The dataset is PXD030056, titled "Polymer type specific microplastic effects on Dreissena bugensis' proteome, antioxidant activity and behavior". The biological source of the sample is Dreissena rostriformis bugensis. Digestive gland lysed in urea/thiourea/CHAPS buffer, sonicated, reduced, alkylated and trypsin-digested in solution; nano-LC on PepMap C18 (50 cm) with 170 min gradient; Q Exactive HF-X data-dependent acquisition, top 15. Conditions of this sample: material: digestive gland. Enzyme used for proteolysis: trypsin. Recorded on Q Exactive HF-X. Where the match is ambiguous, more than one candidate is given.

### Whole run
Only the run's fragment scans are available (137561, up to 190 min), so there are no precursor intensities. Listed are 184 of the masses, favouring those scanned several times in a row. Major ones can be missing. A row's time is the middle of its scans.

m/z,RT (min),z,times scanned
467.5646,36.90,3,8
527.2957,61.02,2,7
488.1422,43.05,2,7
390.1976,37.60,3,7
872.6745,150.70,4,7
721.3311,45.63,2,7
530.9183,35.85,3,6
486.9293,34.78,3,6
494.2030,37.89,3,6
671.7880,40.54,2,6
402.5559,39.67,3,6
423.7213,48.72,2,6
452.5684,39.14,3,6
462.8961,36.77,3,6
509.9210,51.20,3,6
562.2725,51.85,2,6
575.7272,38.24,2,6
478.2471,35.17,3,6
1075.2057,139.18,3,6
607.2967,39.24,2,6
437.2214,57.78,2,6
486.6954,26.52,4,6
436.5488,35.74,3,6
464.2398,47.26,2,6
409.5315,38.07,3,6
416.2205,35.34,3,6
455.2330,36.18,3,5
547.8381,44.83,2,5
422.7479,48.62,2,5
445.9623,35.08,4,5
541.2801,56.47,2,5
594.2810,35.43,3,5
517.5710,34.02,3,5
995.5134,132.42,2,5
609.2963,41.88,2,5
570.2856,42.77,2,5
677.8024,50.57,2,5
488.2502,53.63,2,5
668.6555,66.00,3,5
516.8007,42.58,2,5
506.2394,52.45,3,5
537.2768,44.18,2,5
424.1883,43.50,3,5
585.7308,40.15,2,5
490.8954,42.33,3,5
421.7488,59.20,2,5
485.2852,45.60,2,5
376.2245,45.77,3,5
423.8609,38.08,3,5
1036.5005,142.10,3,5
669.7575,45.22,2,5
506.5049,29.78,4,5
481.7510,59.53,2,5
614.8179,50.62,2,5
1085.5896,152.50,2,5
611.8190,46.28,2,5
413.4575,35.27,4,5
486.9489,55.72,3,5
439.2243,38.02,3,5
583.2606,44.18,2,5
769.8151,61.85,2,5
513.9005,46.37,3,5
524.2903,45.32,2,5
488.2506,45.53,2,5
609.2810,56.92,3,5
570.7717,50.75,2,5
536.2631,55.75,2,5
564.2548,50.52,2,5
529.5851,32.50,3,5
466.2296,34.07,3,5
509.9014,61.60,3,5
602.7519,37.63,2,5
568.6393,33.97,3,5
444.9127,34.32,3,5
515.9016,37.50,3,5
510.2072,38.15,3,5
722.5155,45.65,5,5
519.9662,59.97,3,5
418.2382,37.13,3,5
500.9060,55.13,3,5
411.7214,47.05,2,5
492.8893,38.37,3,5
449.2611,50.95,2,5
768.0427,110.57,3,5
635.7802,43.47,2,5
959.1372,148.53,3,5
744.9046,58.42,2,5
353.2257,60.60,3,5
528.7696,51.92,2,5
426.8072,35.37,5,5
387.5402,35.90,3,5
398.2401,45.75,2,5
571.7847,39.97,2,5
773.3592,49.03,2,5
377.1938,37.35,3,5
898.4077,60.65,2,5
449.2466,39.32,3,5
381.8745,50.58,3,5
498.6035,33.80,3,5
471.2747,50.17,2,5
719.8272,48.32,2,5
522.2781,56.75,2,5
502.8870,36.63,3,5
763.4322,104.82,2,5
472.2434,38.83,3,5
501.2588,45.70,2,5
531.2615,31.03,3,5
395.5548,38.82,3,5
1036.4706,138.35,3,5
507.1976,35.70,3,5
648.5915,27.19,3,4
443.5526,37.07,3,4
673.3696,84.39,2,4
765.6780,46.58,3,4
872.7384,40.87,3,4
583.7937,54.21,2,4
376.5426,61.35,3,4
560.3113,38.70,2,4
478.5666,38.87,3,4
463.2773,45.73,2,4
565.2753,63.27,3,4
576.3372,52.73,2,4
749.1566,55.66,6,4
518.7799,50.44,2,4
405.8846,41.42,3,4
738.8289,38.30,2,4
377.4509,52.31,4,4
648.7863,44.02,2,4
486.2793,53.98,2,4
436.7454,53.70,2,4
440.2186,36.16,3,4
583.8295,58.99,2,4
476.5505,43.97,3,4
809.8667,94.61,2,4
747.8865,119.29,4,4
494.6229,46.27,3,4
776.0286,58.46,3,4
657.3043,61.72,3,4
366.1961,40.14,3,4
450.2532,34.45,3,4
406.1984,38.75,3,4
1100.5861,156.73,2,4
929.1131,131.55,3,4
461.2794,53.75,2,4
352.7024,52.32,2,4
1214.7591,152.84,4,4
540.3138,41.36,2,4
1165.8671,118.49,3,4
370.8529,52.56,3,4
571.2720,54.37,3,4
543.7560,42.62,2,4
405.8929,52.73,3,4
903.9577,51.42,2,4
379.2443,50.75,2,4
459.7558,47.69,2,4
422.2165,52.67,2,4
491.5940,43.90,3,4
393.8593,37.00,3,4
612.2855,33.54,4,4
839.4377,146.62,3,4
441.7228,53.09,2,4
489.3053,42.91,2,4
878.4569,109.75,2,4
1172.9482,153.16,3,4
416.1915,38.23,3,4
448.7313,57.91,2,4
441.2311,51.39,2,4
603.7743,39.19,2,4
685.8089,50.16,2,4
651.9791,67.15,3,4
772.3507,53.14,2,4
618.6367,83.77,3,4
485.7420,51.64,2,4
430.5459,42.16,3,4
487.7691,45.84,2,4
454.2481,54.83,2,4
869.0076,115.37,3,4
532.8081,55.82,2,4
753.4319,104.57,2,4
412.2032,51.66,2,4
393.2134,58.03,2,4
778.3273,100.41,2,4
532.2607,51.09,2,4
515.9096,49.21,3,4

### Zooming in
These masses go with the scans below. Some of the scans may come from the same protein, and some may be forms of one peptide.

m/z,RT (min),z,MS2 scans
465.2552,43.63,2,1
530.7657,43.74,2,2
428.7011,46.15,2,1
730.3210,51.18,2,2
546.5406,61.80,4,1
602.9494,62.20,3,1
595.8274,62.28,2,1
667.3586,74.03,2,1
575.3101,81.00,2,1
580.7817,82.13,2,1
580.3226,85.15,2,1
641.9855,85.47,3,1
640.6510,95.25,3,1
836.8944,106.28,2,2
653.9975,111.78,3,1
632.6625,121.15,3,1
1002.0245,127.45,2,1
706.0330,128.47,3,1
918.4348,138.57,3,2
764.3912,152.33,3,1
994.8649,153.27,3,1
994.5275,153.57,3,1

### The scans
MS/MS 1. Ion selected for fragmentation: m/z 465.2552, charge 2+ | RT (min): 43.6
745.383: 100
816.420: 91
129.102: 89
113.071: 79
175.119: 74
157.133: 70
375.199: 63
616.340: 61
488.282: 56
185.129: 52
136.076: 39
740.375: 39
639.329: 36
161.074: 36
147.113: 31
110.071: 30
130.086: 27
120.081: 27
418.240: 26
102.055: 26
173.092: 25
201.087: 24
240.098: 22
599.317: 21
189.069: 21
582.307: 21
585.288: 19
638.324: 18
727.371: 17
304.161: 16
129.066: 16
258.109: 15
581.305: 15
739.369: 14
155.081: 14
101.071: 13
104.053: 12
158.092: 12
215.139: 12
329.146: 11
Candidate: LAEQIAER (0.99)
Fragment annotation:
745.383: 100 "y6"
816.420: 91 "y7"
129.102: 89 "n/a"
113.071: 79 "n/a"
175.119: 74 "y1"
157.133: 70 "a2"
375.199: 63 "y3"
616.340: 61 "y5"
488.282: 56 "y4"
185.129: 52 "b2"
136.076: 39 "n/a"
740.375: 39 "n/a"
639.329: 36 "n/a"
161.074: 36 "n/a"
147.113: 31 "n/a"
110.071: 30 "n/a"
130.086: 27 "n/a"
120.081: 27 "n/a"
418.240: 26 "n/a"
102.055: 26 "immonium E"
173.092: 25 "int. AE-28"
201.087: 24 "int. AE"
240.098: 22 "int. EQ-18"
599.317: 21 "y5-17"
189.069: 21 "n/a"
582.307: 21 "n/a"
585.288: 19 "n/a"
638.324: 18 "n/a"
727.371: 17 "y6-18"
304.161: 16 "y2"
129.066: 16 "n/a"
258.109: 15 "int. EQ"
581.305: 15 "n/a"
739.369: 14 "n/a"
155.081: 14 "n/a"
101.071: 13 "immonium Q"
104.053: 12 "n/a"
158.092: 12 "y1-17"
215.139: 12 "n/a"
329.146: 11 "int. AEQ"

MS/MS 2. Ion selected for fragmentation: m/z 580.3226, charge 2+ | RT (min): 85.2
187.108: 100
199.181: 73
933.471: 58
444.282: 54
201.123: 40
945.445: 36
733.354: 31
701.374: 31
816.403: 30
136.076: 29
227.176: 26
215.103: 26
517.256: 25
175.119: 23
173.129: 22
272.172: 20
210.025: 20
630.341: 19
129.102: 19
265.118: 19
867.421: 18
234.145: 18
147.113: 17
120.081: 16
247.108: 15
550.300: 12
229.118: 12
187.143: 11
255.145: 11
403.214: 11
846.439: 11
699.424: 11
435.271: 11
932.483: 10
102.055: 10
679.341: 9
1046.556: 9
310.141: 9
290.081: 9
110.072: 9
Candidate: LLSLC[Carbamidomethyl]EPISK (0.99)
Fragment annotation:
187.108: 100 "n/a"
199.181: 73 "a2"
933.471: 58 "y8"
444.282: 54 "y4"
201.123: 40 "n/a"
945.445: 36 "n/a"
733.354: 31 "y6"
701.374: 31 "n/a"
816.403: 30 "n/a"
136.076: 29 "n/a"
227.176: 26 "b2"
215.103: 26 "n/a"
517.256: 25 "n/a"
175.119: 23 "n/a"
173.129: 22 "n/a"
272.172: 20 "n/a"
210.025: 20 "n/a"
630.341: 19 "n/a"
129.102: 19 "y1-18"
265.118: 19 "n/a"
867.421: 18 "n/a"
234.145: 18 "y2"
147.113: 17 "y1"
120.081: 16 "n/a"
247.108: 15 "n/a"
550.300: 12 "n/a"
229.118: 12 "n/a"
187.143: 11 "n/a"
255.145: 11 "n/a"
403.214: 11 "n/a"
846.439: 11 "y7"
699.424: 11 "n/a"
435.271: 11 "n/a"
932.483: 10 "n/a"
102.055: 10 "immonium E"
679.341: 9 "n/a"
1046.556: 9 "y9"
310.141: 9 "n/a"
290.081: 9 "n/a"
110.072: 9 "n/a"

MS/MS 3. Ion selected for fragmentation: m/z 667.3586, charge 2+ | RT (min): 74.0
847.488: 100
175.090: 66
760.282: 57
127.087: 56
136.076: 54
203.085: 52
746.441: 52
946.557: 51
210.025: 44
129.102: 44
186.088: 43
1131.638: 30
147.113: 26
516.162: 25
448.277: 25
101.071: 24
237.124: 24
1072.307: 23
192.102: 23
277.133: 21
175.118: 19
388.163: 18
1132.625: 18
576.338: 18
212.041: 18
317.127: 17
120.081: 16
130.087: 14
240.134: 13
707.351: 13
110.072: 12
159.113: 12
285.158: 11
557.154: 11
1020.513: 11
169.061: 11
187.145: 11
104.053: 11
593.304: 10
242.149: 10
Candidate: AMGQVTGLQSTLK (0.99)
Fragment annotation:
847.488: 100 "y8"
175.090: 66 "a2"
760.282: 57 "n/a"
127.087: 56 "n/a"
136.076: 54 "n/a"
203.085: 52 "b2"
746.441: 52 "y7"
946.557: 51 "y9"
210.025: 44 "n/a"
129.102: 44 "y1-18"
186.088: 43 "int. GQ"
1131.638: 30 "y11"
147.113: 26 "y1"
516.162: 25 "n/a"
448.277: 25 "y4"
101.071: 24 "immonium Q"
237.124: 24 "n/a"
1072.307: 23 "n/a"
192.102: 23 "n/a"
277.133: 21 "n/a"
175.118: 19 "n/a"
388.163: 18 "b4"
1132.625: 18 "n/a"
576.338: 18 "y5"
212.041: 18 "n/a"
317.127: 17 "int. MGQ"
120.081: 16 "n/a"
130.087: 14 "y1-17"
240.134: 13 "n/a"
707.351: 13 "n/a"
110.072: 12 "n/a"
159.113: 12 "n/a"
285.158: 11 "int. GQV"
557.154: 11 "n/a"
1020.513: 11 "n/a"
169.061: 11 "n/a"
187.145: 11 "n/a"
104.053: 11 "immonium M"
593.304: 10 "n/a"
242.149: 10 "int. LQ"

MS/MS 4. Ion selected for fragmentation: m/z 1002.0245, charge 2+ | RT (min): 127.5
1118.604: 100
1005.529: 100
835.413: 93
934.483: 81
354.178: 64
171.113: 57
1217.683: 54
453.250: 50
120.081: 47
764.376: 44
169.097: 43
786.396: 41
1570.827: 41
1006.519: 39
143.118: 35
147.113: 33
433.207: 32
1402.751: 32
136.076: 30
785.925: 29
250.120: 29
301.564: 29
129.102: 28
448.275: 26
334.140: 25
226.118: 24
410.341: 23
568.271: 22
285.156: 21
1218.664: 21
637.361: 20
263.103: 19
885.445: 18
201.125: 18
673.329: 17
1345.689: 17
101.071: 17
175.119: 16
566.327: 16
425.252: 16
Candidate: VAFDPAGQVLAVASNDSTIK (0.99)
Fragment annotation:
1118.604: 100 "y11"
1005.529: 100 "y10"
835.413: 93 "y8"
934.483: 81 "y9"
354.178: 64 "int. PAGQ"
171.113: 57 "b2"
1217.683: 54 "y12"
453.250: 50 "n/a"
120.081: 47 "immonium F"
764.376: 44 "y7"
169.097: 43 "int. PA"
786.396: 41 "n/a"
1570.827: 41 "y16"
1006.519: 39 "n/a"
143.118: 35 "a2"
147.113: 33 "y1"
433.207: 32 "b4"
1402.751: 32 "y14"
136.076: 30 "n/a"
785.925: 29 "y16^2"
250.120: 29 "n/a"
301.564: 29 "n/a"
129.102: 28 "y1-18"
448.275: 26 "y4"
334.140: 25 "int. AFD"
226.118: 24 "int. PAG"
410.341: 23 "n/a"
568.271: 22 "n/a"
285.156: 21 "int. GQV"
1218.664: 21 "n/a"
637.361: 20 "n/a"
263.103: 19 "int. FD"
885.445: 18 "b9"
201.125: 18 "n/a"
673.329: 17 "n/a"
1345.689: 17 "n/a"
101.071: 17 "immonium Q"
175.119: 16 "n/a"
566.327: 16 "int. PAGQVL"
425.252: 16 "n/a"

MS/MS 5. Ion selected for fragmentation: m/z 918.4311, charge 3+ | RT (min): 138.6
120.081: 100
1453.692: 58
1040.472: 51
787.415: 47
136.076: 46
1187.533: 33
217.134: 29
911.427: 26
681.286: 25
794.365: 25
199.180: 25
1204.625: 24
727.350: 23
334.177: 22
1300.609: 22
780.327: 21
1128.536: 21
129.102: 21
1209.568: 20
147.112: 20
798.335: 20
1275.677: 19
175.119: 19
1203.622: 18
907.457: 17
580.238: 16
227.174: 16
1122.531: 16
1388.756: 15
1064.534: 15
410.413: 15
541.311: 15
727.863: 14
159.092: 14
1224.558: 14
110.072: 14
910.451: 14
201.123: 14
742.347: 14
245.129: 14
Candidate: GHTDSVNSIEFLPFSNTLLTC[Carbamidomethyl]SADK (0.90)
Fragment annotation:
120.081: 100 "immonium F"
1453.692: 58 "y13"
1040.472: 51 "b10"
787.415: 47 "n/a"
136.076: 46 "n/a"
1187.533: 33 "b11"
217.134: 29 "int. PF-28"
911.427: 26 "b9"
681.286: 25 "y6"
794.365: 25 "y7"
199.180: 25 "int. LL-28"
1204.625: 24 "n/a"
727.350: 23 "y13^2"
334.177: 22 "n/a"
1300.609: 22 "b12"
780.327: 21 "b8-18"
1128.536: 21 "n/a"
129.102: 21 "y1-18"
1209.568: 20 "y11"
147.112: 20 "y1"
798.335: 20 "b8"
1275.677: 19 "n/a"
175.119: 19 "n/a"
1203.622: 18 "n/a"
907.457: 17 "y8"
580.238: 16 "y5"
227.174: 16 "int. LL"
1122.531: 16 "y10"
1388.756: 15 "n/a"
1064.534: 15 "n/a"
410.413: 15 "n/a"
541.311: 15 "n/a"
727.863: 14 "n/a"
159.092: 14 "n/a"
1224.558: 14 "n/a"
110.072: 14 "immonium H"
910.451: 14 "n/a"
201.123: 14 "int. SI"
742.347: 14 "n/a"
245.129: 14 "int. PF"

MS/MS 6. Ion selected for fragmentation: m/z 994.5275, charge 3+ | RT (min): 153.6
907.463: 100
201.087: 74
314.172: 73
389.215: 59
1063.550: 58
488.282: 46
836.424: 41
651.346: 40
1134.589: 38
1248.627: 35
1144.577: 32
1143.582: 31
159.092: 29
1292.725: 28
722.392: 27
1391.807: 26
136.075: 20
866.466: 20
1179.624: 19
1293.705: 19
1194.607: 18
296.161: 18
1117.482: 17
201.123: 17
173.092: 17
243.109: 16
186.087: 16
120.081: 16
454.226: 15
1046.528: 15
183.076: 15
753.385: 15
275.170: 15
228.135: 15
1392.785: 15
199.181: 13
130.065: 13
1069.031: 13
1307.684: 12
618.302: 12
Candidate: EAIISATALTHALVDNLNAGVANAYVNQK (0.99)
Fragment annotation:
907.463: 100 "y8"
201.087: 74 "b2"
314.172: 73 "b3"
389.215: 59 "y3"
1063.550: 58 "y10"
488.282: 46 "y4"
836.424: 41 "y7"
651.346: 40 "y5"
1134.589: 38 "y11"
1248.627: 35 "y12"
1144.577: 32 "n/a"
1143.582: 31 "n/a"
159.092: 29 "n/a"
1292.725: 28 "b13"
722.392: 27 "y6"
1391.807: 26 "b14"
136.075: 20 "immonium Y"
866.466: 20 "n/a"
1179.624: 19 "b12"
1293.705: 19 "n/a"
1194.607: 18 "n/a"
296.161: 18 "b3-18"
1117.482: 17 "n/a"
201.123: 17 "int. IS"
173.092: 17 "a2"
243.109: 16 "int. NQ"
186.087: 16 "int. NA"
120.081: 16 "n/a"
454.226: 15 "n/a"
1046.528: 15 "y10-17"
183.076: 15 "b2-18"
753.385: 15 "n/a"
275.170: 15 "y2"
228.135: 15 "int. NL"
1392.785: 15 "n/a"
199.181: 13 "n/a"
130.065: 13 "n/a"
1069.031: 13 "n/a"
1307.684: 12 "n/a"
618.302: 12 "n/a"

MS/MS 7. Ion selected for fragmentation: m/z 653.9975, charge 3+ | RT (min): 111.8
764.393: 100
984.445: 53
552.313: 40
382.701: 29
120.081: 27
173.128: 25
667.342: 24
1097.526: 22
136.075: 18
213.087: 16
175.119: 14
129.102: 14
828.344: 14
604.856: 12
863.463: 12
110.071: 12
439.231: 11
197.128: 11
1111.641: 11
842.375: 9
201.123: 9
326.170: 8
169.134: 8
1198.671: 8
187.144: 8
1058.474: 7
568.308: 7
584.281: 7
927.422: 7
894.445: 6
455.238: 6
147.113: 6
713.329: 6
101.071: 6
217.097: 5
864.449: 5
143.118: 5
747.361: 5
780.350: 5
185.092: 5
Candidate: GFLHEEDVGIVPDIYTR (0.99)
Fragment annotation:
764.393: 100 "y6"
984.445: 53 "b9"
552.313: 40 "y4"
382.701: 29 "y6^2"
120.081: 27 "immonium F"
173.128: 25 "n/a"
667.342: 24 "y5"
1097.526: 22 "b10"
136.075: 18 "immonium Y"
213.087: 16 "int. PD"
175.119: 14 "y1"
129.102: 14 "n/a"
828.344: 14 "b7"
604.856: 12 "n/a"
863.463: 12 "y7"
110.071: 12 "immonium H"
439.231: 11 "y3"
197.128: 11 "int. VP"
1111.641: 11 "n/a"
842.375: 9 "n/a"
201.123: 9 "n/a"
326.170: 8 "int. PDI"
169.134: 8 "int. VP-28"
1198.671: 8 "n/a"
187.144: 8 "n/a"
1058.474: 7 "n/a"
568.308: 7 "n/a"
584.281: 7 "b5"
927.422: 7 "b8"
894.445: 6 "n/a"
455.238: 6 "b4"
147.113: 6 "n/a"
713.329: 6 "b6"
101.071: 6 "n/a"
217.097: 5 "n/a"
864.449: 5 "n/a"
143.118: 5 "n/a"
747.361: 5 "y6-17"
780.350: 5 "n/a"
185.092: 5 "int. PD-28"

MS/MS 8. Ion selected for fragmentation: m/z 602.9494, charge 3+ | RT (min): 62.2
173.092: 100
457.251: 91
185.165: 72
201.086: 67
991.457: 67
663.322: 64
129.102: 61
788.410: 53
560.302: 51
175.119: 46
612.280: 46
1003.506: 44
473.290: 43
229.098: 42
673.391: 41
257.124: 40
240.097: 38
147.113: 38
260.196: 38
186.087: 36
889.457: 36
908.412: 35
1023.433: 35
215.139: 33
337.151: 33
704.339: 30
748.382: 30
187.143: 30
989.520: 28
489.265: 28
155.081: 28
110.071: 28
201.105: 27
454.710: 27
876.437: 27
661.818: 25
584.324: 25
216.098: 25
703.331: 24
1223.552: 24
Candidate: QGAPMVSIDC[Carbamidomethyl]GPHPANR (0.99)
Fragment annotation:
173.092: 100 "n/a"
457.251: 91 "y4"
185.165: 72 "n/a"
201.086: 67 "n/a"
991.457: 67 "n/a"
663.322: 64 "n/a"
129.102: 61 "n/a"
788.410: 53 "n/a"
560.302: 51 "n/a"
175.119: 46 "y1"
612.280: 46 "y11^2"
1003.506: 44 "n/a"
473.290: 43 "n/a"
229.098: 42 "n/a"
673.391: 41 "n/a"
257.124: 40 "b3"
240.097: 38 "b3-17"
147.113: 38 "n/a"
260.196: 38 "n/a"
186.087: 36 "b2"
889.457: 36 "n/a"
908.412: 35 "y8"
1023.433: 35 "y9"
215.139: 33 "n/a"
337.151: 33 "b4-17"
704.339: 30 "n/a"
748.382: 30 "y7"
187.143: 30 "n/a"
989.520: 28 "n/a"
489.265: 28 "n/a"
155.081: 28 "n/a"
110.071: 28 "immonium H"
201.105: 27 "n/a"
454.710: 27 "y8^2"
876.437: 27 "n/a"
661.818: 25 "y12^2"
584.324: 25 "n/a"
216.098: 25 "n/a"
703.331: 24 "n/a"
1223.552: 24 "y11"

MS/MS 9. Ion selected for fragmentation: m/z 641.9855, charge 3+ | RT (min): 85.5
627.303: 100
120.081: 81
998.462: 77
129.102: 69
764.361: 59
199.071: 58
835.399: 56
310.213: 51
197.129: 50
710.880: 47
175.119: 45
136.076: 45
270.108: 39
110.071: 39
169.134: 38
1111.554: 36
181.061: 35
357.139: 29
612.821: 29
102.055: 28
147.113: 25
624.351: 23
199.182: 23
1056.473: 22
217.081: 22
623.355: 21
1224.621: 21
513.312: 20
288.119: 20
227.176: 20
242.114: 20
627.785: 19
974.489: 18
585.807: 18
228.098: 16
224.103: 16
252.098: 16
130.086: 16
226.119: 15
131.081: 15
Candidate: [Acetyl]-SSASEPVLLYAHPSMHR (0.99)
Fragment annotation:
627.303: 100 "y5"
120.081: 81 "n/a"
998.462: 77 "y8"
129.102: 69 "n/a"
764.361: 59 "y6"
199.071: 58 "b2-18"
835.399: 56 "y7"
310.213: 51 "int. PVL"
197.129: 50 "int. PV"
710.880: 47 "y12^2"
175.119: 45 "y1"
136.076: 45 "immonium Y"
270.108: 39 "b3-18"
110.071: 39 "immonium H"
169.134: 38 "int. PV-28"
1111.554: 36 "y9"
181.061: 35 "n/a"
357.139: 29 "b4-18"
612.821: 29 "y10^2"
102.055: 28 "a1"
147.113: 25 "n/a"
624.351: 23 "n/a"
199.182: 23 "int. LL-28"
1056.473: 22 "n/a"
217.081: 22 "b2"
623.355: 21 "n/a"
1224.621: 21 "y10"
513.312: 20 "n/a"
288.119: 20 "b3"
227.176: 20 "int. LL"
242.114: 20 "n/a"
627.785: 19 "n/a"
974.489: 18 "n/a"
585.807: 18 "n/a"
228.098: 16 "n/a"
224.103: 16 "n/a"
252.098: 16 "n/a"
130.086: 16 "n/a"
226.119: 15 "n/a"
131.081: 15 "n/a"

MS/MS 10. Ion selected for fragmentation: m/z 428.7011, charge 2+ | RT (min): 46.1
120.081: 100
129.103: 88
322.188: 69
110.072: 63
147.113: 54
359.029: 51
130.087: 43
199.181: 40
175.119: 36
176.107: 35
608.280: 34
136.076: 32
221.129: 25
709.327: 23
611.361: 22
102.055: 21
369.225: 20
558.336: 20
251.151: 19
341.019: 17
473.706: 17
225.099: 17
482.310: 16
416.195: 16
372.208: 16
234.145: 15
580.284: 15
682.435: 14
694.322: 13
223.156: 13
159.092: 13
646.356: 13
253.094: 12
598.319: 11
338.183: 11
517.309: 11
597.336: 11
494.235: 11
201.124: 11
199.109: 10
Candidate: FTNGDFR (0.85); something unlisted (0.15)
Fragment annotation:
120.081: 100 "immonium F"
129.103: 88 "n/a"
322.188: 69 "y2"
110.072: 63 "n/a"
147.113: 54 "n/a"
359.029: 51 "n/a"
130.087: 43 "n/a"
199.181: 40 "n/a"
175.119: 36 "y1"
176.107: 35 "n/a"
608.280: 34 "y5"
136.076: 32 "n/a"
221.129: 25 "a2"
709.327: 23 "y6"
611.361: 22 "n/a"
102.055: 21 "n/a"
369.225: 20 "n/a"
558.336: 20 "n/a"
251.151: 19 "n/a"
341.019: 17 "n/a"
473.706: 17 "n/a"
225.099: 17 "n/a"
482.310: 16 "n/a"
416.195: 16 "n/a"
372.208: 16 "n/a"
234.145: 15 "n/a"
580.284: 15 "n/a"
682.435: 14 "n/a"
694.322: 13 "n/a"
223.156: 13 "n/a"
159.092: 13 "n/a"
646.356: 13 "n/a"
253.094: 12 "n/a"
598.319: 11 "n/a"
338.183: 11 "n/a"
517.309: 11 "n/a"
597.336: 11 "n/a"
494.235: 11 "y4"
201.124: 11 "n/a"
199.109: 10 "n/a"

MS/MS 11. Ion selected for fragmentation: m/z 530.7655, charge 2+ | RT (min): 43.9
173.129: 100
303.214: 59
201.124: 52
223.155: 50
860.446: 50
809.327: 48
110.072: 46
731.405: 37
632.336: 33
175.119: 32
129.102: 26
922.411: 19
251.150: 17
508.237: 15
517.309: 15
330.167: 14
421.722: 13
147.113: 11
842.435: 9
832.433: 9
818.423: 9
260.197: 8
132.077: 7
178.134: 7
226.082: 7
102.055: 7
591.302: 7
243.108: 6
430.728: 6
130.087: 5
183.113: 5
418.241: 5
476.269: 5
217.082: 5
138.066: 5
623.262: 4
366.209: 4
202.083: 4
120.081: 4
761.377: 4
Candidate: NQNLDSEIK (0.90)
Fragment annotation:
173.129: 100 "n/a"
303.214: 59 "n/a"
201.124: 52 "n/a"
223.155: 50 "n/a"
860.446: 50 "n/a"
809.327: 48 "n/a"
110.072: 46 "n/a"
731.405: 37 "n/a"
632.336: 33 "n/a"
175.119: 32 "n/a"
129.102: 26 "y1-18"
922.411: 19 "n/a"
251.150: 17 "n/a"
508.237: 15 "n/a"
517.309: 15 "n/a"
330.167: 14 "n/a"
421.722: 13 "n/a"
147.113: 11 "y1"
842.435: 9 "n/a"
832.433: 9 "n/a"
818.423: 9 "y7"
260.197: 8 "y2"
132.077: 7 "n/a"
178.134: 7 "n/a"
226.082: 7 "b2-17"
102.055: 7 "immonium E"
591.302: 7 "y5"
243.108: 6 "b2"
430.728: 6 "n/a"
130.087: 5 "y1-17"
183.113: 5 "n/a"
418.241: 5 "n/a"
476.269: 5 "y4"
217.082: 5 "n/a"
138.066: 5 "n/a"
623.262: 4 "n/a"
366.209: 4 "n/a"
202.083: 4 "n/a"
120.081: 4 "n/a"
761.377: 4 "n/a"
Looks chimeric with: SLEVDVDKR, charge 2, m/z 530.79; its peaks: y1 175.12, b2 201.12, y2 303.21, b3 330.17, y3 418.24, y4 517.31, y5 632.34, y6 731.41, y7 860.45

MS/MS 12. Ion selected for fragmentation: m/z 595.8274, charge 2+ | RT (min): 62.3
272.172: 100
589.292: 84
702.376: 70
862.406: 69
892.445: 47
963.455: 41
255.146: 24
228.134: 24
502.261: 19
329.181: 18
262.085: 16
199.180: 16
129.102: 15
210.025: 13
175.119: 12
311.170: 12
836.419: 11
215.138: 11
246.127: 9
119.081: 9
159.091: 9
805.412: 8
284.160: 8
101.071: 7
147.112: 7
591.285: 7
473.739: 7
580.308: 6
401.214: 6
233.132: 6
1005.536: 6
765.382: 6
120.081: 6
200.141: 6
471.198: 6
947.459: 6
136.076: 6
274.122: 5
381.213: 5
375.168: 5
Candidate: ILQANAAQFSK (0.90)
Fragment annotation:
272.172: 100 "n/a"
589.292: 84 "n/a"
702.376: 70 "n/a"
862.406: 69 "n/a"
892.445: 47 "n/a"
963.455: 41 "n/a"
255.146: 24 "n/a"
228.134: 24 "n/a"
502.261: 19 "n/a"
329.181: 18 "n/a"
262.085: 16 "n/a"
199.180: 16 "a2"
129.102: 15 "y1-18"
210.025: 13 "n/a"
175.119: 12 "n/a"
311.170: 12 "n/a"
836.419: 11 "y8"
215.138: 11 "n/a"
246.127: 9 "n/a"
119.081: 9 "n/a"
159.091: 9 "n/a"
805.412: 8 "n/a"
284.160: 8 "n/a"
101.071: 7 "immonium Q"
147.112: 7 "y1"
591.285: 7 "n/a"
473.739: 7 "y9-18^2"
580.308: 6 "y5"
401.214: 6 "n/a"
233.132: 6 "n/a"
1005.536: 6 "n/a"
765.382: 6 "y7"
120.081: 6 "immonium F"
200.141: 6 "n/a"
471.198: 6 "n/a"
947.459: 6 "y9-17"
136.076: 6 "n/a"
274.122: 5 "n/a"
381.213: 5 "y3"
375.168: 5 "n/a"

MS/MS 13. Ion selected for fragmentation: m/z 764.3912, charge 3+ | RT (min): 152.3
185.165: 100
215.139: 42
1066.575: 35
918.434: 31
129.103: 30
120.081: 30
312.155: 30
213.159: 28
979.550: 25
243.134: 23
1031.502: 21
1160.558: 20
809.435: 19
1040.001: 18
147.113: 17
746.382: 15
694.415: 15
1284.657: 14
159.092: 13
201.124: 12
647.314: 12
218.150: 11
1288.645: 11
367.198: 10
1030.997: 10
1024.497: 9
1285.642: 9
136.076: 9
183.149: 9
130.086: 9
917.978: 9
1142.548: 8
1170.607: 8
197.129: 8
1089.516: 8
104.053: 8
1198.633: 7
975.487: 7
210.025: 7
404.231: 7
Candidate: LVEDFNTALKEIGDVENWAK (0.99)
Fragment annotation:
185.165: 100 "a2"
215.139: 42 "int. EI-28"
1066.575: 35 "n/a"
918.434: 31 "y8"
129.103: 30 "y1-18"
120.081: 30 "immonium F"
312.155: 30 "n/a"
213.159: 28 "b2"
979.550: 25 "n/a"
243.134: 23 "int. EI"
1031.502: 21 "y9"
1160.558: 20 "y10"
809.435: 19 "n/a"
1040.001: 18 "y18^2"
147.113: 17 "y1"
746.382: 15 "y6"
694.415: 15 "n/a"
1284.657: 14 "n/a"
159.092: 13 "immonium W"
201.124: 12 "y2-17"
647.314: 12 "y5"
218.150: 11 "y2"
1288.645: 11 "y11"
367.198: 10 "n/a"
1030.997: 10 "y18-18^2"
1024.497: 9 "n/a"
1285.642: 9 "n/a"
136.076: 9 "n/a"
183.149: 9 "n/a"
130.086: 9 "y1-17"
917.978: 9 "y16^2"
1142.548: 8 "y10-18"
1170.607: 8 "n/a"
197.129: 8 "n/a"
1089.516: 8 "n/a"
104.053: 8 "n/a"
1198.633: 7 "n/a"
975.487: 7 "y17^2"
210.025: 7 "n/a"
404.231: 7 "y3"

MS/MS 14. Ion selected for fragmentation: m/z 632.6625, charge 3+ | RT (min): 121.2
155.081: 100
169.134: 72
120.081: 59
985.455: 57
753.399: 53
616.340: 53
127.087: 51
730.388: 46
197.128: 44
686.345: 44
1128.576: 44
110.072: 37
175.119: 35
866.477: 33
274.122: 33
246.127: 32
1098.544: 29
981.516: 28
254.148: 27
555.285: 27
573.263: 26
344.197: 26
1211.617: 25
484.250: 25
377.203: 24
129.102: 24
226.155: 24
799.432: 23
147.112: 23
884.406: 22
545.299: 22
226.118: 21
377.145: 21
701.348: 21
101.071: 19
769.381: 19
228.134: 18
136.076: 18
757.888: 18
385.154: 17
Candidate: GPVQIC[Carbamidomethyl]IFDIHALQER (0.99)
Fragment annotation:
155.081: 100 "b2"
169.134: 72 "int. PV-28"
120.081: 59 "immonium F"
985.455: 57 "n/a"
753.399: 53 "y6"
616.340: 53 "y5"
127.087: 51 "a2"
730.388: 46 "n/a"
197.128: 44 "int. PV"
686.345: 44 "n/a"
1128.576: 44 "y9"
110.072: 37 "immonium H"
175.119: 35 "y1"
866.477: 33 "y7"
274.122: 33 "int. IC[Carbamidomethyl]"
246.127: 32 "int. IC[Carbamidomethyl]-28"
1098.544: 29 "n/a"
981.516: 28 "y8"
254.148: 27 "b3"
555.285: 27 "n/a"
573.263: 26 "n/a"
344.197: 26 "n/a"
1211.617: 25 "n/a"
484.250: 25 "n/a"
377.203: 24 "y6^2"
129.102: 24 "n/a"
226.155: 24 "a3"
799.432: 23 "n/a"
147.112: 23 "n/a"
884.406: 22 "n/a"
545.299: 22 "y4"
226.118: 21 "n/a"
377.145: 21 "n/a"
701.348: 21 "y11^2"
101.071: 19 "immonium Q"
769.381: 19 "n/a"
228.134: 18 "int. VQ"
136.076: 18 "n/a"
757.888: 18 "y12^2"
385.154: 17 "n/a"

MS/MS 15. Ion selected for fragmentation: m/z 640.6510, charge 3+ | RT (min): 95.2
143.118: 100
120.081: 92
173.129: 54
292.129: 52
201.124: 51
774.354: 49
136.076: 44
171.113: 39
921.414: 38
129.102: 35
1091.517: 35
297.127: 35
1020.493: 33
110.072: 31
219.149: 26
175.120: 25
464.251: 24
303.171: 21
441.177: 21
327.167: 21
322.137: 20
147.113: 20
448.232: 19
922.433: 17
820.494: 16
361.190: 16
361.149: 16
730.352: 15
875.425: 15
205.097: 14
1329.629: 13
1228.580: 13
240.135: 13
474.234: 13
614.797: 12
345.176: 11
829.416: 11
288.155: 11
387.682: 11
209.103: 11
Candidate: AVSAYVTHAVFPNDSWR (0.99)
Fragment annotation:
143.118: 100 "a2"
120.081: 92 "immonium F"
173.129: 54 "int. VT-28"
292.129: 52 "n/a"
201.124: 51 "int. VT"
774.354: 49 "y6"
136.076: 44 "immonium Y"
171.113: 39 "b2"
921.414: 38 "y7"
129.102: 35 "n/a"
1091.517: 35 "y9"
297.127: 35 "n/a"
1020.493: 33 "y8"
110.072: 31 "immonium H"
219.149: 26 "n/a"
175.120: 25 "y1"
464.251: 24 "n/a"
303.171: 21 "n/a"
441.177: 21 "n/a"
327.167: 21 "n/a"
322.137: 20 "n/a"
147.113: 20 "n/a"
448.232: 19 "y3"
922.433: 17 "n/a"
820.494: 16 "n/a"
361.190: 16 "n/a"
361.149: 16 "n/a"
730.352: 15 "n/a"
875.425: 15 "y15^2"
205.097: 14 "n/a"
1329.629: 13 "y11"
1228.580: 13 "y10"
240.135: 13 "b3-18"
474.234: 13 "b5-18"
614.797: 12 "y10^2"
345.176: 11 "n/a"
829.416: 11 "b8"
288.155: 11 "n/a"
387.682: 11 "y6^2"
209.103: 11 "int. HA"

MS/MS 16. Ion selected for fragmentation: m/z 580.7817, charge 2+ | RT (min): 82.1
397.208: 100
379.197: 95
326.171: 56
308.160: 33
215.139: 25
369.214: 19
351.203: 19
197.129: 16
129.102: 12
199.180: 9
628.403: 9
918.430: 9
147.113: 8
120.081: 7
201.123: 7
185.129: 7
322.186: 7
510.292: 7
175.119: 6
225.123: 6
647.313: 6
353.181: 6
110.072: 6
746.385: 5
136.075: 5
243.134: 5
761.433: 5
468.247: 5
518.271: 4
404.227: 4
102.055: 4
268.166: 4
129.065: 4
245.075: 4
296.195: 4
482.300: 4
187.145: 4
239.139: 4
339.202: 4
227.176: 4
Against scan 13, the neutral mass is about 1130.60 Da lighter. Recurring here: scan 13's y1, y3, y5, y6 and y8.
Candidate: EIGDVENWAK (0.99)
Fragment annotation:
397.208: 100 "n/a"
379.197: 95 "n/a"
326.171: 56 "n/a"
308.160: 33 "n/a"
215.139: 25 "a2"
369.214: 19 "n/a"
351.203: 19 "n/a"
197.129: 16 "n/a"
129.102: 12 "y1-18"
199.180: 9 "n/a"
628.403: 9 "n/a"
918.430: 9 "y8"
147.113: 8 "y1"
120.081: 7 "n/a"
201.123: 7 "y2-17"
185.129: 7 "n/a"
322.186: 7 "n/a"
510.292: 7 "n/a"
175.119: 6 "n/a"
225.123: 6 "b2-18"
647.313: 6 "y5"
353.181: 6 "n/a"
110.072: 6 "n/a"
746.385: 5 "y6"
136.075: 5 "n/a"
243.134: 5 "b2"
761.433: 5 "n/a"
468.247: 5 "n/a"
518.271: 4 "y4"
404.227: 4 "y3"
102.055: 4 "a1"
268.166: 4 "n/a"
129.065: 4 "n/a"
245.075: 4 "n/a"
296.195: 4 "n/a"
482.300: 4 "n/a"
187.145: 4 "n/a"
239.139: 4 "n/a"
339.202: 4 "n/a"
227.176: 4 "n/a"

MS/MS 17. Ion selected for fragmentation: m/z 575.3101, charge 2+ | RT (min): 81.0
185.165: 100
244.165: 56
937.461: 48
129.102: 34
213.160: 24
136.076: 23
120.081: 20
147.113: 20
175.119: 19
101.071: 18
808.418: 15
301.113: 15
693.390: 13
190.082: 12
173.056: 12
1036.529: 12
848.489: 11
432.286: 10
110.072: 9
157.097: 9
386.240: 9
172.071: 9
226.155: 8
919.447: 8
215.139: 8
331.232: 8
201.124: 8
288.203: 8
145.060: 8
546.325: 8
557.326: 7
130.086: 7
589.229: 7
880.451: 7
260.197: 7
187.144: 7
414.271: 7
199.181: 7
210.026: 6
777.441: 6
Candidate: LVEDFNTALK (0.99)
Fragment annotation:
185.165: 100 "a2"
244.165: 56 "n/a"
937.461: 48 "y8"
129.102: 34 "y1-18"
213.160: 24 "b2"
136.076: 23 "n/a"
120.081: 20 "immonium F"
147.113: 20 "y1"
175.119: 19 "n/a"
101.071: 18 "n/a"
808.418: 15 "y7"
301.113: 15 "n/a"
693.390: 13 "y6"
190.082: 12 "n/a"
173.056: 12 "n/a"
1036.529: 12 "y9"
848.489: 11 "n/a"
432.286: 10 "y4"
110.072: 9 "n/a"
157.097: 9 "n/a"
386.240: 9 "n/a"
172.071: 9 "n/a"
226.155: 8 "n/a"
919.447: 8 "y8-18"
215.139: 8 "n/a"
331.232: 8 "y3"
201.124: 8 "n/a"
288.203: 8 "n/a"
145.060: 8 "n/a"
546.325: 8 "y5"
557.326: 7 "n/a"
130.086: 7 "y1-17"
589.229: 7 "n/a"
880.451: 7 "n/a"
260.197: 7 "y2"
187.144: 7 "n/a"
414.271: 7 "y4-18"
199.181: 7 "n/a"
210.026: 6 "n/a"
777.441: 6 "n/a"

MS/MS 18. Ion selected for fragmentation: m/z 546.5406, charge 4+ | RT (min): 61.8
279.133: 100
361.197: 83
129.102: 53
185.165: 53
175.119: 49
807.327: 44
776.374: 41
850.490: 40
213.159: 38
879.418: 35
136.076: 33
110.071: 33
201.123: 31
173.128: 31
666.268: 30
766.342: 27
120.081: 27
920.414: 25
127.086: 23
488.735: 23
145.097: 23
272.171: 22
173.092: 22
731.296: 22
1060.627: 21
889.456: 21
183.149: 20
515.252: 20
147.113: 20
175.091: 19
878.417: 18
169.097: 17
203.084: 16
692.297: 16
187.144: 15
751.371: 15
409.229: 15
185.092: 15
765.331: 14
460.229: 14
Candidate: LSNTFQAHSHPISGLALHPR (0.90)
Fragment annotation:
279.133: 100 "n/a"
361.197: 83 "n/a"
129.102: 53 "n/a"
185.165: 53 "n/a"
175.119: 49 "y1"
807.327: 44 "n/a"
776.374: 41 "n/a"
850.490: 40 "y8"
213.159: 38 "n/a"
879.418: 35 "n/a"
136.076: 33 "n/a"
110.071: 33 "immonium H"
201.123: 31 "b2"
173.128: 31 "a2"
666.268: 30 "n/a"
766.342: 27 "n/a"
120.081: 27 "immonium F"
920.414: 25 "n/a"
127.086: 23 "n/a"
488.735: 23 "n/a"
145.097: 23 "n/a"
272.171: 22 "y2"
173.092: 22 "n/a"
731.296: 22 "n/a"
1060.627: 21 "y10"
889.456: 21 "n/a"
183.149: 20 "n/a"
515.252: 20 "n/a"
147.113: 20 "n/a"
175.091: 19 "n/a"
878.417: 18 "n/a"
169.097: 17 "n/a"
203.084: 16 "n/a"
692.297: 16 "n/a"
187.144: 15 "n/a"
751.371: 15 "n/a"
409.229: 15 "y3"
185.092: 15 "n/a"
765.331: 14 "n/a"
460.229: 14 "n/a"

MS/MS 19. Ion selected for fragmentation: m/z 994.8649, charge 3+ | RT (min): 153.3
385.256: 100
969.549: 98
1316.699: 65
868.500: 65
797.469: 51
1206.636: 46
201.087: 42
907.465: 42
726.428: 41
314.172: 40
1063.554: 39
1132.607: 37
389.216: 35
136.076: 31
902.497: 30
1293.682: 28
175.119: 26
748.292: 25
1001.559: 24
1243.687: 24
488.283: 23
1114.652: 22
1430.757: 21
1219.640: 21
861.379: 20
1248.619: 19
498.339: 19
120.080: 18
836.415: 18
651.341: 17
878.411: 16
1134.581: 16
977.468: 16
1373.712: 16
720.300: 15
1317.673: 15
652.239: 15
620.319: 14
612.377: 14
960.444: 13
Candidate: EAIISATALTHALVDNLNAGVANAYVNQK as its M+1 isotope (0.85); something unlisted (0.15)
Fragment annotation:
385.256: 100 "n/a"
969.549: 98 "n/a"
1316.699: 65 "n/a"
868.500: 65 "n/a"
797.469: 51 "n/a"
1206.636: 46 "n/a"
201.087: 42 "b2"
907.465: 42 "y8"
726.428: 41 "n/a"
314.172: 40 "b3"
1063.554: 39 "y10"
1132.607: 37 "n/a"
389.216: 35 "y3"
136.076: 31 "immonium Y"
902.497: 30 "n/a"
1293.682: 28 "n/a"
175.119: 26 "n/a"
748.292: 25 "n/a"
1001.559: 24 "n/a"
1243.687: 24 "n/a"
488.283: 23 "y4"
1114.652: 22 "n/a"
1430.757: 21 "n/a"
1219.640: 21 "n/a"
861.379: 20 "n/a"
1248.619: 19 "y12"
498.339: 19 "n/a"
120.080: 18 "n/a"
836.415: 18 "y7"
651.341: 17 "y5"
878.411: 16 "n/a"
1134.581: 16 "y11"
977.468: 16 "n/a"
1373.712: 16 "n/a"
720.300: 15 "n/a"
1317.673: 15 "n/a"
652.239: 15 "n/a"
620.319: 14 "n/a"
612.377: 14 "n/a"
960.444: 13 "n/a"

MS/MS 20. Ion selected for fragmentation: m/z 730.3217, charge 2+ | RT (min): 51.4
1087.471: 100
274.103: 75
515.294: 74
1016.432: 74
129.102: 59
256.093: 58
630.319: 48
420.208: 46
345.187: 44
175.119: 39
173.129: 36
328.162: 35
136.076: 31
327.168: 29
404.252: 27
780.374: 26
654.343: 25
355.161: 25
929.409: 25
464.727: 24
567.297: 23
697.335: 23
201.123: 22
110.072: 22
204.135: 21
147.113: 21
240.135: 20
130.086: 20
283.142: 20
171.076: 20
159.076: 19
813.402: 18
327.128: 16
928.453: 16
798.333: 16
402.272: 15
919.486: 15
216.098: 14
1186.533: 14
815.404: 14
Candidate: GDTVASC[Carbamidomethyl]DSYGTVK (0.99)
Fragment annotation:
1087.471: 100 "y10"
274.103: 75 "b3"
515.294: 74 "n/a"
1016.432: 74 "y9"
129.102: 59 "y1-18"
256.093: 58 "b3-18"
630.319: 48 "n/a"
420.208: 46 "n/a"
345.187: 44 "n/a"
175.119: 39 "n/a"
173.129: 36 "n/a"
328.162: 35 "n/a"
136.076: 31 "immonium Y"
327.168: 29 "n/a"
404.252: 27 "y4"
780.374: 26 "n/a"
654.343: 25 "y6"
355.161: 25 "b4-18"
929.409: 25 "y8"
464.727: 24 "n/a"
567.297: 23 "n/a"
697.335: 23 "n/a"
201.123: 22 "n/a"
110.072: 22 "n/a"
204.135: 21 "n/a"
147.113: 21 "y1"
240.135: 20 "n/a"
130.086: 20 "y1-17"
283.142: 20 "n/a"
171.076: 20 "n/a"
159.076: 19 "n/a"
813.402: 18 "n/a"
327.128: 16 "n/a"
928.453: 16 "n/a"
798.333: 16 "n/a"
402.272: 15 "n/a"
919.486: 15 "n/a"
216.098: 14 "n/a"
1186.533: 14 "y11"
815.404: 14 "n/a"

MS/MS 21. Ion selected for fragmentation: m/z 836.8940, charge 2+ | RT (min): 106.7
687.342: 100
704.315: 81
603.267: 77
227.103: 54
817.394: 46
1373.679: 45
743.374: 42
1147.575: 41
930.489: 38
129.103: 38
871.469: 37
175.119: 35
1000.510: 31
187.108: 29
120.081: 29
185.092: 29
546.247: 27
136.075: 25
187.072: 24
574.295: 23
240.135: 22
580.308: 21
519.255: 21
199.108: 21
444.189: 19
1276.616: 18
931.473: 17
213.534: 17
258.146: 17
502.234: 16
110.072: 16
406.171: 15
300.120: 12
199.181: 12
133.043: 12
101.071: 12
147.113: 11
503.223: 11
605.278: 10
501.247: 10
Candidate: [Acetyl]-AADPEFEKYYLER (0.99)
Fragment annotation:
687.342: 100 "y10^2"
704.315: 81 "n/a"
603.267: 77 "n/a"
227.103: 54 "int. PE"
817.394: 46 "n/a"
1373.679: 45 "y10"
743.374: 42 "y5"
1147.575: 41 "y8"
930.489: 38 "n/a"
129.103: 38 "n/a"
871.469: 37 "y6"
175.119: 35 "y1"
1000.510: 31 "y7"
187.108: 29 "n/a"
120.081: 29 "immonium F"
185.092: 29 "b2"
546.247: 27 "n/a"
136.075: 25 "immonium Y"
187.072: 24 "int. AD"
574.295: 23 "y8^2"
240.135: 22 "int. EK-18"
580.308: 21 "y4"
519.255: 21 "n/a"
199.108: 21 "int. PE-28"
444.189: 19 "n/a"
1276.616: 18 "y9"
931.473: 17 "n/a"
213.534: 17 "n/a"
258.146: 17 "int. EK"
502.234: 16 "n/a"
110.072: 16 "n/a"
406.171: 15 "n/a"
300.120: 12 "b3"
199.181: 12 "n/a"
133.043: 12 "n/a"
101.071: 12 "n/a"
147.113: 11 "n/a"
503.223: 11 "n/a"
605.278: 10 "n/a"
501.247: 10 "n/a"

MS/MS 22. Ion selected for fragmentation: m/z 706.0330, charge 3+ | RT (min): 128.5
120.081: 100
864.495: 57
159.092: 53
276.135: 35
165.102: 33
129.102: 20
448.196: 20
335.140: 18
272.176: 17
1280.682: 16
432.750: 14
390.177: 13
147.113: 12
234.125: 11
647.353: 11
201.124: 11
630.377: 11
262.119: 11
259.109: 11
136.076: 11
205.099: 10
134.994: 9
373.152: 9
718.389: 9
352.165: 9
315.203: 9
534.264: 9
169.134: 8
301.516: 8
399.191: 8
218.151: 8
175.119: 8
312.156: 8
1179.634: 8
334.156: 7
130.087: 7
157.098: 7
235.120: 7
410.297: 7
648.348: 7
Candidate: FQNFWITDSIPHAVEIAK (0.90)
Fragment annotation:
120.081: 100 "immonium F"
864.495: 57 "y8"
159.092: 53 "immonium W"
276.135: 35 "b2"
165.102: 33 "n/a"
129.102: 20 "y1-18"
448.196: 20 "int. NFW"
335.140: 18 "n/a"
272.176: 17 "n/a"
1280.682: 16 "y12"
432.750: 14 "y8^2"
390.177: 13 "b3"
147.113: 12 "y1"
234.125: 11 "int. NF-28"
647.353: 11 "int. PHAVEI"
201.124: 11 "y2-17"
630.377: 11 "y6"
262.119: 11 "int. NF"
259.109: 11 "b2-17"
136.076: 11 "n/a"
205.099: 10 "n/a"
134.994: 9 "n/a"
373.152: 9 "b3-17"
718.389: 9 "n/a"
352.165: 9 "n/a"
315.203: 9 "n/a"
534.264: 9 "int. PHAVE"
169.134: 8 "n/a"
301.516: 8 "n/a"
399.191: 8 "n/a"
218.151: 8 "y2"
175.119: 8 "n/a"
312.156: 8 "n/a"
1179.634: 8 "y11"
334.156: 7 "int. FW"
130.087: 7 "y1-17"
157.098: 7 "n/a"
235.120: 7 "int. PH"
410.297: 7 "n/a"
648.348: 7 "n/a"

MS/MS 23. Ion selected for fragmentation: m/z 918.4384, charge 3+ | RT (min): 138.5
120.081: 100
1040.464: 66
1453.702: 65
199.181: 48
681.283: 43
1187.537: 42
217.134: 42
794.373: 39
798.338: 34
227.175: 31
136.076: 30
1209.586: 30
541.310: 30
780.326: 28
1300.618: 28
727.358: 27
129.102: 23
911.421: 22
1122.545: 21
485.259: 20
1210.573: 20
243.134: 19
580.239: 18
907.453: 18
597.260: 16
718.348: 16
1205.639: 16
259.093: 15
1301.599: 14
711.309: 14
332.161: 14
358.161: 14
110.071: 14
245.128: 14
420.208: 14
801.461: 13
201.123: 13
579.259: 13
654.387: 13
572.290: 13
The same precursor as scan 5 and at about the same time. Recurring here: scan 5's y5, y6, y7, y8, y10, y11, y13 and y13^2.
Candidate: GHTDSVNSIEFLPFSNTLLTC[Carbamidomethyl]SADK (0.99)
Fragment annotation:
120.081: 100 "immonium F"
1040.464: 66 "b10"
1453.702: 65 "y13"
199.181: 48 "int. LL-28"
681.283: 43 "y6"
1187.537: 42 "b11"
217.134: 42 "int. PF-28"
794.373: 39 "y7"
798.338: 34 "b8"
227.175: 31 "int. LL"
136.076: 30 "n/a"
1209.586: 30 "y11"
541.310: 30 "n/a"
780.326: 28 "b8-18"
1300.618: 28 "b12"
727.358: 27 "y13^2"
129.102: 23 "y1-18"
911.421: 22 "b9"
1122.545: 21 "y10"
485.259: 20 "n/a"
1210.573: 20 "n/a"
243.134: 19 "int. IE"
580.239: 18 "y5"
907.453: 18 "y8"
597.260: 16 "b6"
718.348: 16 "y13-18^2"
1205.639: 16 "n/a"
259.093: 15 "n/a"
1301.599: 14 "n/a"
711.309: 14 "b7"
332.161: 14 "int. PFS"
358.161: 14 "n/a"
110.071: 14 "immonium H"
245.128: 14 "int. PF"
420.208: 14 "y4"
801.461: 13 "n/a"
201.123: 13 "int. SI"
579.259: 13 "b6-18"
654.387: 13 "n/a"
572.290: 13 "n/a"

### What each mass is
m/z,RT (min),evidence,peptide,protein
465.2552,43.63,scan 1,LAEQIAER,Phosphoribosyltransferase domain-containing protein (A0A9D4IQ24)
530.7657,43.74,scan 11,NQNLDSEIK,Sperm-associated antigen 16 protein (A0A9D3YNF5)
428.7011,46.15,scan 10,FTNGDFR,Phosphoribosyltransferase domain-containing protein (A0A9D4IQ24)
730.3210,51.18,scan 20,GDTVASC[Carbamidomethyl]DSYGTVK,Sperm-associated antigen 16 protein (A0A9D3YNF5)
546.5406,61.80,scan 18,LSNTFQAHSHPISGLALHPR,Sperm-associated antigen 16 protein (A0A9D3YNF5)
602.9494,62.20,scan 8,QGAPMVSIDC[Carbamidomethyl]GPHPANR,Sperm-associated antigen 16 protein (A0A9D3YNF5)
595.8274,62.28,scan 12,ILQANAAQFSK,Biogenesis of lysosome-related organelles complex 1 subunit 1 (A0A9D4C983)
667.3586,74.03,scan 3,AMGQVTGLQSTLK,Sperm-associated antigen 16 protein (A0A9D3YNF5)
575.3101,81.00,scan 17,LVEDFNTALK,Biogenesis of lysosome-related organelles complex 1 subunit 1 (A0A9D4C983)
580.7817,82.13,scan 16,EIGDVENWAK,Biogenesis of lysosome-related organelles complex 1 subunit 1 (A0A9D4C983)
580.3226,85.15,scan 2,LLSLC[Carbamidomethyl]EPISK,Phosphoribosyltransferase domain-containing protein (A0A9D4IQ24)
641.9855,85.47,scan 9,[Acetyl]-SSASEPVLLYAHPSMHR,Phosphoribosyltransferase domain-containing protein (A0A9D4IQ24)
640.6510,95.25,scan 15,AVSAYVTHAVFPNDSWR,Phosphoribosyltransferase domain-containing protein (A0A9D4IQ24)
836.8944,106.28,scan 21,[Acetyl]-AADPEFEKYYLER,Sperm-associated antigen 16 protein (A0A9D3YNF5)
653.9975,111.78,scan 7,GFLHEEDVGIVPDIYTR,Sperm-associated antigen 16 protein (A0A9D3YNF5)
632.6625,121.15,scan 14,GPVQIC[Carbamidomethyl]IFDIHALQER,Phosphoribosyltransferase domain-containing protein (A0A9D4IQ24)
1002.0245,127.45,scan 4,VAFDPAGQVLAVASNDSTIK,Sperm-associated antigen 16 protein (A0A9D3YNF5)
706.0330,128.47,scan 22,FQNFWITDSIPHAVEIAK,Phosphoribosyltransferase domain-containing protein (A0A9D4IQ24)
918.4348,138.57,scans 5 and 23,GHTDSVNSIEFLPFSNTLLTC[Carbamidomethyl]SADK,Sperm-associated antigen 16 protein (A0A9D3YNF5)
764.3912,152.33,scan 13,LVEDFNTALKEIGDVENWAK,Biogenesis of lysosome-related organelles complex 1 subunit 1 (A0A9D4C983)
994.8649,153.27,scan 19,EAIISATALTHALVDNLNAGVANAYVNQK as its M+1 isotope,Biogenesis of lysosome-related organelles complex 1 subunit 1 (A0A9D4C983)
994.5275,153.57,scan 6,EAIISATALTHALVDNLNAGVANAYVNQK,Biogenesis of lysosome-related organelles complex 1 subunit 1 (A0A9D4C983)

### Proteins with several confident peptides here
- Scans 1, 2, 9, 10, 14, 15 and 22: 7 peptides of Phosphoribosyltransferase domain-containing protein (DPMN_158729, A0A9D4IQ24, Dreissena polymorpha). These scans cover residues 2-26, 167-182, 289-305, 307-331 and 337-346 of its 357 residues.
- Scans 3, 4, 5, 7, 8, 11, 18, 20, 21 and 23: 9 peptides of Sperm-associated antigen 16 protein (DPMN_078237, A0A9D3YNF5, Dreissena polymorpha). These scans cover residues 2-14, 111-136, 222-234, 324-343, 456-480, 512-525 and 531-567 of its 611 residues.
- Scans 6, 12, 13, 16, 17 and 19: 5 peptides of Biogenesis of lysosome-related organelles complex 1 subunit 1 (DPMN_062742, A0A9D4C983, Dreissena polymorpha). These scans cover residues 26-54, 62-72 and 80-99 of its 121 residues.